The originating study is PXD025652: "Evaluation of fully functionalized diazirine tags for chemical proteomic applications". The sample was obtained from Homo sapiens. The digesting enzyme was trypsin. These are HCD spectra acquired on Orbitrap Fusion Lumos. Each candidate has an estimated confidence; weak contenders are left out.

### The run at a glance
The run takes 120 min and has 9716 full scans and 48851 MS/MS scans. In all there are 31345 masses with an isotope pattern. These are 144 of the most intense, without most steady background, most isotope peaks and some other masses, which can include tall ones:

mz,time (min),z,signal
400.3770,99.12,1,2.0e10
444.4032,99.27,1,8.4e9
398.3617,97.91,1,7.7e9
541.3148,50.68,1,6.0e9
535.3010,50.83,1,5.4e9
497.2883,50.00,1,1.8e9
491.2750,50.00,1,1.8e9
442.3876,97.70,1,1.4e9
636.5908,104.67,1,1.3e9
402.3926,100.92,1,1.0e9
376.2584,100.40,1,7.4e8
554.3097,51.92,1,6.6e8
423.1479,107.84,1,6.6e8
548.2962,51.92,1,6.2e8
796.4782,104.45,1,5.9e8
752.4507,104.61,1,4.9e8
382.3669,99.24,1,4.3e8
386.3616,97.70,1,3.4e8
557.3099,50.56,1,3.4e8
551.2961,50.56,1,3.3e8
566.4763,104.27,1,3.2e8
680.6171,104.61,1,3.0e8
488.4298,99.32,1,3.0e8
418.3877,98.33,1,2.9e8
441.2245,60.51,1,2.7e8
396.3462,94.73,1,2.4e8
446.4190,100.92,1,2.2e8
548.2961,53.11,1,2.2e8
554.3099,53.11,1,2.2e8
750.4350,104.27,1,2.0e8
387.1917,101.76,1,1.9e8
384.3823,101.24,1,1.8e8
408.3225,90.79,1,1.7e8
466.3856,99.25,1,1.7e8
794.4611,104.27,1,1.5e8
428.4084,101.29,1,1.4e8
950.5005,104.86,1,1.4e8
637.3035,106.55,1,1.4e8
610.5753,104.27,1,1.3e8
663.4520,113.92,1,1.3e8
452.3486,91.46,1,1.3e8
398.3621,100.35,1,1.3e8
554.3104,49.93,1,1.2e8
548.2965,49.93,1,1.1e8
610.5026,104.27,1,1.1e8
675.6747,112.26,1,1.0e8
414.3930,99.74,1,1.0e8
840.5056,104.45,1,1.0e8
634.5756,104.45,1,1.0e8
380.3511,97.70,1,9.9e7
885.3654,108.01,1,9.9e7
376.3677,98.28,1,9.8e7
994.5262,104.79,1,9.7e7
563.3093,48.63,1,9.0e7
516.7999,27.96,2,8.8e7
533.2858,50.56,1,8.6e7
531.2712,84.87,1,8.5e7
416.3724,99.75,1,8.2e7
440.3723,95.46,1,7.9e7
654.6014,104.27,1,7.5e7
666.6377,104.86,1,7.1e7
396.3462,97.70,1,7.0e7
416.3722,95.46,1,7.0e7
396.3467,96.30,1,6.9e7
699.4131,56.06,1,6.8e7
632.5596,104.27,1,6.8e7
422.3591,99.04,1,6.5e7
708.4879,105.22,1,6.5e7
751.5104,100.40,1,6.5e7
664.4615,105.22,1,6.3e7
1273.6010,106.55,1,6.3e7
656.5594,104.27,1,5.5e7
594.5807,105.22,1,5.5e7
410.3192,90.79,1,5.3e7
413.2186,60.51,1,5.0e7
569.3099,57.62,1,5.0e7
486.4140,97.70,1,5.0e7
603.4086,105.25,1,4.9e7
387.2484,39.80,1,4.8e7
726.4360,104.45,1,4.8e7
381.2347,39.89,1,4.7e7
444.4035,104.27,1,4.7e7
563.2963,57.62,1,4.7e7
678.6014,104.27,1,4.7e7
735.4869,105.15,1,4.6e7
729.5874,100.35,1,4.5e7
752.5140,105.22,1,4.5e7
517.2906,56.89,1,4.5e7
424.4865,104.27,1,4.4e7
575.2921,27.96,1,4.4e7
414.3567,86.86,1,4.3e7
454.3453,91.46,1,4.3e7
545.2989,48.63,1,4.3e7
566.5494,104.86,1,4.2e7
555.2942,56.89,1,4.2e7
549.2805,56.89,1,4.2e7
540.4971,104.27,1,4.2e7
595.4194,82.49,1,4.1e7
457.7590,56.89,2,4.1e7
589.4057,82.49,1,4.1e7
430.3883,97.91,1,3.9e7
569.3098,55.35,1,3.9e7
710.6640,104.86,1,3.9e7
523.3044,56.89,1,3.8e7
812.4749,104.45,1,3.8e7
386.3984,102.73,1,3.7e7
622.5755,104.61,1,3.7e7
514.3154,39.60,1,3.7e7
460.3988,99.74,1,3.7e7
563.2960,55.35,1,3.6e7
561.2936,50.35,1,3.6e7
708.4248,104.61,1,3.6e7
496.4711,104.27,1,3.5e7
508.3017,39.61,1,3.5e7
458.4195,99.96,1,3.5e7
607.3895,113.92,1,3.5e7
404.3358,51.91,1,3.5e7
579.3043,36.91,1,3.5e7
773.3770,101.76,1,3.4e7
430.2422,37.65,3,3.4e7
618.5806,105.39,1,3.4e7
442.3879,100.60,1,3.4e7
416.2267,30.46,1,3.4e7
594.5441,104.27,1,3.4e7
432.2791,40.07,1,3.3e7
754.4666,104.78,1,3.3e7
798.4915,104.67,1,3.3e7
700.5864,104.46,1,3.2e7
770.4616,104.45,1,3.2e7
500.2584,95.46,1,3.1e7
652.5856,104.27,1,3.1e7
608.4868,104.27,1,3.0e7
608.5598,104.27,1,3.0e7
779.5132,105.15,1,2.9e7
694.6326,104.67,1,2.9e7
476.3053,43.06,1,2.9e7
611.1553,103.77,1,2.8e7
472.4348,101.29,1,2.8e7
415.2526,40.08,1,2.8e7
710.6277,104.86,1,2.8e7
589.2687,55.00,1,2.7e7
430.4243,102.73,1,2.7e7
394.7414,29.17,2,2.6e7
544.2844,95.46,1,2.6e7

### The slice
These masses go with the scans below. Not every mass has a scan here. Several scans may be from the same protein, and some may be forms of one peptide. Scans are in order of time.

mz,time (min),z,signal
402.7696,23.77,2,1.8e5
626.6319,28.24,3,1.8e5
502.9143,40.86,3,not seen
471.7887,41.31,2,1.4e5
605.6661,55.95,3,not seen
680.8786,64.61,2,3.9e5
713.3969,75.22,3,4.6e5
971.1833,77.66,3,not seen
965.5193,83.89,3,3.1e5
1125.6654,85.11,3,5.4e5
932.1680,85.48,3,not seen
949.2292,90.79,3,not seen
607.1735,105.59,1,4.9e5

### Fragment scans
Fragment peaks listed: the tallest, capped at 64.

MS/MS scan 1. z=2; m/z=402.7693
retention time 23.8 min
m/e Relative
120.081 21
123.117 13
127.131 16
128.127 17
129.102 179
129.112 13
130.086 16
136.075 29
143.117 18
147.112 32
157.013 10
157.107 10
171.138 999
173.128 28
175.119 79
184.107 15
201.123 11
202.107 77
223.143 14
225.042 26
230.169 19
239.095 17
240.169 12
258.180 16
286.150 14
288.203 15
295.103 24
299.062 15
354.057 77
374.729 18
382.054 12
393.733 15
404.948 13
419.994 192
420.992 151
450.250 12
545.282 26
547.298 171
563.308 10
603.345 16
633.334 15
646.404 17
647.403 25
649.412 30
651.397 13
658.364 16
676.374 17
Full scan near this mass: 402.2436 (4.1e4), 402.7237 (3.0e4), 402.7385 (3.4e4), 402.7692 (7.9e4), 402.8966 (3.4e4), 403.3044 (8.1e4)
Match: KVIAVFK, probability 0.60
Protein: Midasin (MDN1, Q9NU22), if the peptide is right
Fragment assignments: 120.08 is immonium F; 129.10 is y1-H2O+; 130.09 is y1-NH3+; 147.11 is y1+

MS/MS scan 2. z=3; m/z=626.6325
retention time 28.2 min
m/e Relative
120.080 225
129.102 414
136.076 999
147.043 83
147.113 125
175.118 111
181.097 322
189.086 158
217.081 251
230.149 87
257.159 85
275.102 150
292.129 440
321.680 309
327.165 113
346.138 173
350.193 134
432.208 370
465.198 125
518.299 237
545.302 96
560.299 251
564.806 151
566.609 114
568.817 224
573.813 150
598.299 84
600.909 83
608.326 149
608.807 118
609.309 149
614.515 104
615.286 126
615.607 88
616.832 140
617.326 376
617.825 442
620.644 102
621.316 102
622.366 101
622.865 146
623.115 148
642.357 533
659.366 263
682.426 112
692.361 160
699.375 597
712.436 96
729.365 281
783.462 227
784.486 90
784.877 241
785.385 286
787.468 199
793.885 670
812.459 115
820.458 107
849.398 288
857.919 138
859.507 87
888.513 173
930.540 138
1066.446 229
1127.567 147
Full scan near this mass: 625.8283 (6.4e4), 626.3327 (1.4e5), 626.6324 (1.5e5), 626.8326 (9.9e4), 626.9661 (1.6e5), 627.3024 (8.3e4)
Match: YQESDKGEELGPGNVQK, probability 0.99
Protein: Mitochondrial carrier homolog 2 (MTCH2, Q9Y6C9)
Fragment assignments: 129.10 is y1-H2O+; 136.08 is immonium Y; 147.11 is y1+; 189.09 is ES-CO internal; 217.08 is ES internal; 257.16 is y2-H2O+; 275.10 is b2-NH3+; 292.13 is b2+; 321.68 is y6++; 350.19 is y7++; 545.30 is y5+; 642.36 is y6+; 699.38 is y7+; 729.37 is y14++; 784.88 is y15-H2O++; 785.39 is y15-H2O++ isotope; 793.89 is y15++; 812.46 is y8+; 849.40 is y16-NH3++; 857.92 is y16++; 1127.57 is y11+

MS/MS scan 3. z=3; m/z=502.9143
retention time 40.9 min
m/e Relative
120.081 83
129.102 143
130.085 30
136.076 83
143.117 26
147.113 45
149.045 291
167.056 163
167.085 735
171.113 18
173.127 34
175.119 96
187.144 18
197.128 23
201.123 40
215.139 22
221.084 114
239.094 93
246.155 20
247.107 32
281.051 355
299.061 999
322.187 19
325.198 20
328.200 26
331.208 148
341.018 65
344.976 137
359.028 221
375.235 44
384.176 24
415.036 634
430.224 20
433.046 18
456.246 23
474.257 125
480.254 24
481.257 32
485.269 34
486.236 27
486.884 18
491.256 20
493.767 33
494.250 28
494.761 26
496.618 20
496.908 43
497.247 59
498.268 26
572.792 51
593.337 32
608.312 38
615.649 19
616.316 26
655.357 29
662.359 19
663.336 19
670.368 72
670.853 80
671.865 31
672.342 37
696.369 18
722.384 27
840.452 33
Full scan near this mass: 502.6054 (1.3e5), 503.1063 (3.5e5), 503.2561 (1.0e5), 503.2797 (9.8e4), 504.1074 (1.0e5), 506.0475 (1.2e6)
Match: QYAGLDHELAFSR, probability 0.75
Protein: Sigma non-opioid intracellular receptor 1 (SIGMAR1, Q99720), if the peptide is right
Fragment assignments: 120.08 is immonium F; 136.08 is immonium Y; 175.12 is y1+; 384.18 is b7-H2O++; 430.22 is y7++; 480.25 is y4+; 496.91 is parent-H2O+++; 497.25 is parent-NH3+++; 572.79 is y10++; 593.34 is y5+; 608.31 is y11++; 722.38 is y6+

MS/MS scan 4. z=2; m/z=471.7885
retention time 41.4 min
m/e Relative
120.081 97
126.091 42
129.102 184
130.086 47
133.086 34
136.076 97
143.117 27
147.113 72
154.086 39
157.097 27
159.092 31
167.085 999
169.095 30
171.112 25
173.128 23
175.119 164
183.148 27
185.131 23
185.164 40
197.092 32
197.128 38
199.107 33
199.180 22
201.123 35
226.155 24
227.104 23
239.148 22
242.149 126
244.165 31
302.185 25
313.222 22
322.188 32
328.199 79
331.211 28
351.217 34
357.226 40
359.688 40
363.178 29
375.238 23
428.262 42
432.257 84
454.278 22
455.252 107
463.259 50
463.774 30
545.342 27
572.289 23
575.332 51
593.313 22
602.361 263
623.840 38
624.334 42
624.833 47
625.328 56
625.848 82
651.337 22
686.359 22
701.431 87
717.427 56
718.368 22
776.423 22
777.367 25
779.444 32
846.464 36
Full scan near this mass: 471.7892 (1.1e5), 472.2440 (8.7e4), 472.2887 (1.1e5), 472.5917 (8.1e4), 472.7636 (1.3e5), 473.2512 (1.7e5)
Match: AGLVGIGLSR, probability 0.99
Protein: Squalene synthase (FDFT1, P37268)
Fragment assignments: 175.12 is y1+; 242.15 is b3+; 351.22 is y7++; 357.23 is y3-H2O+; 375.24 is y3+; 432.26 is y4+; 545.34 is y5+; 602.36 is y6+; 701.43 is y7+

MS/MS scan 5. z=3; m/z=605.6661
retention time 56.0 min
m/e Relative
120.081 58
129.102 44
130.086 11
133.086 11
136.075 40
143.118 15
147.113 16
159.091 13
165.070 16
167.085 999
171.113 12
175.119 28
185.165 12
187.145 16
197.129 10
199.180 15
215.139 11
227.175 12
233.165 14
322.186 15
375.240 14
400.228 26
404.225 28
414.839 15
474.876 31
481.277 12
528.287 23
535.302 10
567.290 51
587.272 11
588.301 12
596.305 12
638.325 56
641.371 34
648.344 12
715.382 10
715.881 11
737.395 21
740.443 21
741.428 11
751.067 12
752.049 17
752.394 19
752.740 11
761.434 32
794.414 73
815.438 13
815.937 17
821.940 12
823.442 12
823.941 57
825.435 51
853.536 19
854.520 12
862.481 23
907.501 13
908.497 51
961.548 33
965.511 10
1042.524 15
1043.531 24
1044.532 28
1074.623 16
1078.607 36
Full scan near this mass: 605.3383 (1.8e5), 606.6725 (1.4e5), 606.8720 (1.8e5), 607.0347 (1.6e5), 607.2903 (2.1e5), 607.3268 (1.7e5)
Match: LGRYSALFLGVAYGATR, probability 0.99
Protein: ATP synthase F(0) complex subunit e, mitochondrial (ATP5ME, P56385)
Fragment assignments: 120.08 is immonium F; 136.08 is immonium Y; 143.12 is a2+; 171.11 is b2+; 175.12 is y1+; 404.23 is y4+; 567.29 is y5+; 638.33 is y6+; 648.34 is b6+; 737.40 is y7+; 761.43 is b7+; 794.41 is y8+; 907.50 is y9+; 908.50 is b8+; 1078.61 is b10+

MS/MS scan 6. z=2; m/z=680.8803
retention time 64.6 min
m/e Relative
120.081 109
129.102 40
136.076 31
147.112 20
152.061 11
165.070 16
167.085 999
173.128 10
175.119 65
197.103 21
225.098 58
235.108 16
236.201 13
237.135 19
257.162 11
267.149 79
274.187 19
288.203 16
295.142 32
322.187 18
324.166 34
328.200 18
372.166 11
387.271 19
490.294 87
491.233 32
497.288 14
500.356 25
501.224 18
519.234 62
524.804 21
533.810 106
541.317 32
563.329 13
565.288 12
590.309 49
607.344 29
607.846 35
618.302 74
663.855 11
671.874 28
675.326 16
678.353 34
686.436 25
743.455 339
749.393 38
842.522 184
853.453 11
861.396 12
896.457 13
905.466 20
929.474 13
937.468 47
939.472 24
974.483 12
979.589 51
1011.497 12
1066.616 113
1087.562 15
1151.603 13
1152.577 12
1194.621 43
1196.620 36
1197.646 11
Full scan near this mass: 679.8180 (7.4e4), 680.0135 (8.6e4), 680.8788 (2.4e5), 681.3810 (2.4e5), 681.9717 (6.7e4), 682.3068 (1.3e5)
Match: FFSHVGWLLVR, probability 0.99
Protein: Stearoyl-CoA desaturase (SCD, O00767)
Fragment assignments: 120.08 is immonium F; 175.12 is y1+; 197.10 is SH-CO internal; 225.10 is SH internal; 235.11 is FS internal; 237.14 is HV internal; 257.16 is y2-NH3+; 267.15 is a2+; 274.19 is y2+; 295.14 is b2+; 324.17 is SHV internal; 372.17 is FSH internal; 387.27 is y3+; 490.29 is y8++; 500.36 is y4+; 501.22 is b4-H2O+; 519.23 is b4+; 524.80 is y9-H2O++; 533.81 is y9++; 590.31 is a5+; 607.34 is y10++; 607.85 is y10++ isotope; 618.30 is b5+; 671.87 is parent-H2O++; 675.33 is b6+; 686.44 is y5+; 743.46 is y6+; 842.52 is y7+; 861.40 is b7+; 974.48 is b8+; 979.59 is y8+; 1066.62 is y9+; 1087.56 is b9+

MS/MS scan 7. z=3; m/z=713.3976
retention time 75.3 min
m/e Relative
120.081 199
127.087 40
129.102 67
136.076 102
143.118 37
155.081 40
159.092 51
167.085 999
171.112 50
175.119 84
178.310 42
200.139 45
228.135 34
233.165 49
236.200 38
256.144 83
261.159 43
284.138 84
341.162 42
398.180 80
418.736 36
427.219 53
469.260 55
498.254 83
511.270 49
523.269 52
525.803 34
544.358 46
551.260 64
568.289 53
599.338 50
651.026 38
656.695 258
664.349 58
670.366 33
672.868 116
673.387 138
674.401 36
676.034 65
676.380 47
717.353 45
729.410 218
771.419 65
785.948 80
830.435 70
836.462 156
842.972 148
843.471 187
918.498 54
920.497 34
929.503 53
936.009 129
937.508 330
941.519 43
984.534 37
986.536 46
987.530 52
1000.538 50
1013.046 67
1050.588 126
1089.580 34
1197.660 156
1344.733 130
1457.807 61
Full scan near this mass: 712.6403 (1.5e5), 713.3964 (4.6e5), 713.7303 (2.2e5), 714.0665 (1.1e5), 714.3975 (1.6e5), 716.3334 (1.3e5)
Match: LGPWNIIFFITYEQLKR, probability 0.99
Protein: Brain mitochondrial carrier protein 1 (SLC25A14, O95258)
Fragment assignments: 120.08 is immonium F; 127.09 is GP-CO internal; 136.08 is immonium Y; 143.12 is a2+; 155.08 is GP internal; 159.09 is immonium W; 171.11 is b2+; 175.12 is y1+; 200.14 is y3-NH3++; 228.14 is NI internal; 233.17 is IF-CO internal; 256.14 is PW-CO internal; 261.16 is IF internal; 284.14 is PW internal; 341.16 is GPW internal; 398.18 is PWN internal; 418.74 is y6++; 469.26 is y7++; 525.80 is y8++; 544.36 is y4+; 551.26 is b5-NH3+; 568.29 is b5+; 599.34 is y9++; 656.70 is y15+++; 664.35 is b6-NH3+; 672.87 is y10++; 673.39 is y5+; 729.41 is y11++; 771.42 is PWNIIF internal; 785.95 is y12++; 836.46 is y6+; 842.97 is y13++; 843.47 is y13++ isotope; 920.50 is y7-NH3+; 936.01 is y14++; 937.51 is y7+; 941.52 is b8+; 984.53 is y15++; 1013.05 is y16++; 1050.59 is y8+; 1197.66 is y9+; 1344.73 is y10+; 1457.81 is y11+

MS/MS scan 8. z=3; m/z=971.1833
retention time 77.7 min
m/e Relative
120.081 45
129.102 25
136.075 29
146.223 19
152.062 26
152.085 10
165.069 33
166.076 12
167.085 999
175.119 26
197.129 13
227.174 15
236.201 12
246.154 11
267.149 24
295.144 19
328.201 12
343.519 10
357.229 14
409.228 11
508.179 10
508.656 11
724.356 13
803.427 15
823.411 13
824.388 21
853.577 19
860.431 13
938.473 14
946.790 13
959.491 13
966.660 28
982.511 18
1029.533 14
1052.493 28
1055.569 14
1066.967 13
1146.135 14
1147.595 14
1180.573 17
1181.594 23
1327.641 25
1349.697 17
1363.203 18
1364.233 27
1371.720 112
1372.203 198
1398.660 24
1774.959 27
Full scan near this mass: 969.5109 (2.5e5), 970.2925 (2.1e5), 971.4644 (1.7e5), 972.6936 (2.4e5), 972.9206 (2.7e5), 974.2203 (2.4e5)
Match: LPLRLFLIIANTM(+15.99)AFQNDVYEWAR as its M+1 isotope, probability 0.85
Protein: Stearoyl-CoA desaturase (SCD, O00767)
Fragment assignments: 120.08 is immonium F; 136.08 is immonium Y; 175.12 is y1+; 246.15 is y2+; 724.36 is y5+; 823.41 is y6+; 853.58 is b7+; 966.66 is b8+; 1052.49 is y8+; 1180.57 is y9+; 1327.64 is y10+; 1398.66 is y11+

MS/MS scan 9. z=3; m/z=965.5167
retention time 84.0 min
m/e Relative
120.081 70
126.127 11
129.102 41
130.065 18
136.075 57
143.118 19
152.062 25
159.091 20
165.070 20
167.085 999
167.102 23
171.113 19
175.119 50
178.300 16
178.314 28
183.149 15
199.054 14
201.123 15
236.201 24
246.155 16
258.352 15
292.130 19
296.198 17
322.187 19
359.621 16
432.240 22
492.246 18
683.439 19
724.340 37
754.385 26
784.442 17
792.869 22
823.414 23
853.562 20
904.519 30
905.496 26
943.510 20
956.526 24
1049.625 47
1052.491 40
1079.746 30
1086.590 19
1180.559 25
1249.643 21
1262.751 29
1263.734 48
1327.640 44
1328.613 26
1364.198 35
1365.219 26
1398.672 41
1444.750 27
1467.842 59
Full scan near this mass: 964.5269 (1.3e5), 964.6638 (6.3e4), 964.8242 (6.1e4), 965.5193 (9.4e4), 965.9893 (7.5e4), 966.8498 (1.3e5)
Match: LPLRLFLIIANTMAFQNDVYEWAR, probability 0.90
Protein: Stearoyl-CoA desaturase (SCD, O00767)
Fragment assignments: 120.08 is immonium F; 136.08 is immonium Y; 159.09 is immonium W; 175.12 is y1+; 183.15 is a2+; 246.16 is y2+; 432.24 is y3+; 683.44 is b12++; 724.34 is y5+; 823.41 is y6+; 853.56 is b7+; 1052.49 is y8+; 1079.75 is b9+; 1180.56 is y9+; 1327.64 is y10+; 1398.67 is y11+

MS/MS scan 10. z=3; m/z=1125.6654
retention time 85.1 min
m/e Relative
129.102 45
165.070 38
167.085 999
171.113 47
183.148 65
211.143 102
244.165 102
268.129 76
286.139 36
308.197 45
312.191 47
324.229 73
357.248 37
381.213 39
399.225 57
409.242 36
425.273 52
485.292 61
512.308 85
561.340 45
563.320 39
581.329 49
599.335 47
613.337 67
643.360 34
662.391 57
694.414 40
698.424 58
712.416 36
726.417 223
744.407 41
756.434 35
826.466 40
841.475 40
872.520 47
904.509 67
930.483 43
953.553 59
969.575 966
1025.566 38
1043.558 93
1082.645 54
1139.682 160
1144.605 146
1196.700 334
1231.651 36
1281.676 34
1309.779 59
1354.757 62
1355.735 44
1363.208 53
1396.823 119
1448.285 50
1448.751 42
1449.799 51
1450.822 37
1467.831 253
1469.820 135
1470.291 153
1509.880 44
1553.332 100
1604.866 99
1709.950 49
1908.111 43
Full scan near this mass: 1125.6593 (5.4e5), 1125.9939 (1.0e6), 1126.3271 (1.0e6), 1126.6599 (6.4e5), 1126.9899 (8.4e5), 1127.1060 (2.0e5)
Match: TWNKLTWLTPLIPSTLLSLGGLPPLTGFLPK, probability 0.90
Protein: NADH-ubiquinone oxidoreductase chain 2 (MT-ND2, P03891)
Fragment assignments: 129.10 is y1-H2O+; 171.11 is LG internal; 183.15 is PL-CO internal; 211.14 is PL internal; 244.17 is y2+; 268.13 is PST-H2O internal; 286.14 is PST internal; 308.20 is LPP internal; 312.19 is LTP internal; 324.23 is PLI internal; 357.25 is y3+; 399.23 is IPST internal; 409.24 is PPLT internal; 425.27 is LTPL internal; 485.29 is y9++; 512.31 is PSTLL internal; 561.34 is y5+; 599.34 is PSTLLS internal; 613.34 is PPLTGF internal; 643.36 is b5+; 662.39 is y6+; 744.41 is b6+; 826.47 is b14++; 872.52 is y8+; 930.48 is b7+; 969.58 is y9+; 1025.57 is b8-H2O+; 1043.56 is b8+; 1082.65 is y10+; 1139.68 is y11+; 1144.61 is b9+; 1196.70 is y12+; 1309.78 is y13+; 1354.76 is b11+; 1396.82 is y14+; 1449.80 is b12-H2O+; 1450.82 is b12-NH3+; 1467.83 is b12+; 1509.88 is y15+; 1908.11 is y19+

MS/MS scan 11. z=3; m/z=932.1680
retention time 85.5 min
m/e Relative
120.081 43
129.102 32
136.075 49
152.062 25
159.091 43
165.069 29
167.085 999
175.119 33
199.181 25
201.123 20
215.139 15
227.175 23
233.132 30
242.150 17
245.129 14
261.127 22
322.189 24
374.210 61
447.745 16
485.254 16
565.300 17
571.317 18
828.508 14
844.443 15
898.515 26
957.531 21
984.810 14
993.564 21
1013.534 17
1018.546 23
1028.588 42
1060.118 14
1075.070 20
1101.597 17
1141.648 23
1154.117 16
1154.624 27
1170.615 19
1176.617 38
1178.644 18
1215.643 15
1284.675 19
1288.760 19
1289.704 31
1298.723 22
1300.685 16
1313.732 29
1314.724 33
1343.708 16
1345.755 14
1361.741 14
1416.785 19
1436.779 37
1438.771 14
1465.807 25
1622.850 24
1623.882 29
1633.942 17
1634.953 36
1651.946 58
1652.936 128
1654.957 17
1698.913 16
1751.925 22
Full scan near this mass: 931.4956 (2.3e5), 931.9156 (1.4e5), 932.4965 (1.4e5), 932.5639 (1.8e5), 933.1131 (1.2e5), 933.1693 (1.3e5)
Match: IIM(+15.99)IGTLTALQWFIYDSVKVYFR as its M+1 isotope, probability 0.98
Protein: Solute carrier family 25 member 3 (SLC25A3, Q00325)
Fragment assignments: 120.08 is immonium F; 136.08 is immonium Y; 159.09 is immonium W; 175.12 is y1+; 199.18 is a2+; 227.18 is b2+; 322.19 is y2+; 374.21 is b3+; 485.25 is y3+; 898.52 is y7+; 1013.53 is y8+; 1018.55 is y16++; 1075.07 is y17++; 1154.12 is y19++; 1154.62 is y19++ isotope; 1176.62 is y9+; 1289.70 is y10+; 1436.78 is y11+; 1622.85 is y12+

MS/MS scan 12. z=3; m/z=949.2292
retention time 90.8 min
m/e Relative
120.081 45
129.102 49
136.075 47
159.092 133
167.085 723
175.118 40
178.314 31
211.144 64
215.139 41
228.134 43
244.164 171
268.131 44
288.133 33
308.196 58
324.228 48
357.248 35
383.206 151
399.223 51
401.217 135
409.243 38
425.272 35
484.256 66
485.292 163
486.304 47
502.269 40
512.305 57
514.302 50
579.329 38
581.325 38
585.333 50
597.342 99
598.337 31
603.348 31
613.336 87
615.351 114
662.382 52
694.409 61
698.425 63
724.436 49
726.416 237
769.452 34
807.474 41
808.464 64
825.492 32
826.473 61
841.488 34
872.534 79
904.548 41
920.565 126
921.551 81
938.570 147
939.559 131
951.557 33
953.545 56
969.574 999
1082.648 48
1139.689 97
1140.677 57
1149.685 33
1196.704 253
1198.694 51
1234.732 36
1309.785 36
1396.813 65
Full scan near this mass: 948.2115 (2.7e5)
Compared with scan 10, this peptide measures about 529.31 Da lighter. Recurring here: that scan's y8+, y9+, y9++, y10+, y11+, y12+, y13+ and y14+.
Match: LTWLTPLIPSTLLSLGGLPPLTGFLPK, probability 0.99
Protein: NADH-ubiquinone oxidoreductase chain 2 (MT-ND2, P03891)
Fragment assignments: 120.08 is immonium F; 129.10 is y1-H2O+; 159.09 is immonium W; 211.14 is PL internal; 215.14 is b2+; 228.13 is LGG internal; 244.16 is y2+; 288.13 is TW internal; 308.20 is LPP internal; 324.23 is PLI internal; 357.25 is y3+; 383.21 is b3-H2O+; 399.22 is IPST internal; 401.22 is b3+; 409.24 is PPLT internal; 425.27 is LTPL internal; 485.29 is y9++; 486.30 is y4-H2O+; 502.27 is TWLT internal; 512.31 is PSTLL internal; 514.30 is b4+; 597.34 is b5-H2O+; 613.34 is PPLTGF internal; 615.35 is b5+; 662.38 is y6+; 807.47 is b7-H2O+; 825.49 is b7+; 872.53 is y8+; 920.57 is b8-H2O+; 938.57 is b8+; 951.56 is y9-H2O+; 969.57 is y9+; 1082.65 is y10+; 1139.69 is y11+; 1196.70 is y12+; 1309.79 is y13+; 1396.81 is y14+

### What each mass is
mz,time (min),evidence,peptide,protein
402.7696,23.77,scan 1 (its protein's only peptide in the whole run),KVIAVFK (uncertain),"MDN1, if the peptide is right (rests on one peptide)"
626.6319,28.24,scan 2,YQESDKGEELGPGNVQK,MTCH2
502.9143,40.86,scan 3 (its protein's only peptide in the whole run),QYAGLDHELAFSR (uncertain),"SIGMAR1, if the peptide is right (rests on one peptide)"
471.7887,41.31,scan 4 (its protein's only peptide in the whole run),AGLVGIGLSR,FDFT1 (rests on one peptide)
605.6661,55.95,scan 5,LGRYSALFLGVAYGATR,ATP5ME
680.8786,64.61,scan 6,FFSHVGWLLVR,SCD
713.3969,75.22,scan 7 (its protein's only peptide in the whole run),LGPWNIIFFITYEQLKR,SLC25A14 (rests on one peptide)
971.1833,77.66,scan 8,LPLRLFLIIANTM(+15.99)AFQNDVYEWAR as its M+1 isotope,SCD
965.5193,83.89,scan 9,LPLRLFLIIANTMAFQNDVYEWAR,SCD
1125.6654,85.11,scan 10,TWNKLTWLTPLIPSTLLSLGGLPPLTGFLPK,MT-ND2
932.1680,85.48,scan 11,IIM(+15.99)IGTLTALQWFIYDSVKVYFR as its M+1 isotope,SLC25A3
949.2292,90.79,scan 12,LTWLTPLIPSTLLSLGGLPPLTGFLPK,MT-ND2
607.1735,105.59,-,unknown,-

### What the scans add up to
- Scans 6, 8 and 9: 2 peptides of Stearoyl-CoA desaturase (SCD, O00767). These scans cover residues 132-155 and 178-188 of its 359 residues.
- Scans 10 and 12: 2 peptides of NADH-ubiquinone oxidoreductase chain 2 (MT-ND2, P03891). These scans cover residues 233-263 of its 347 residues.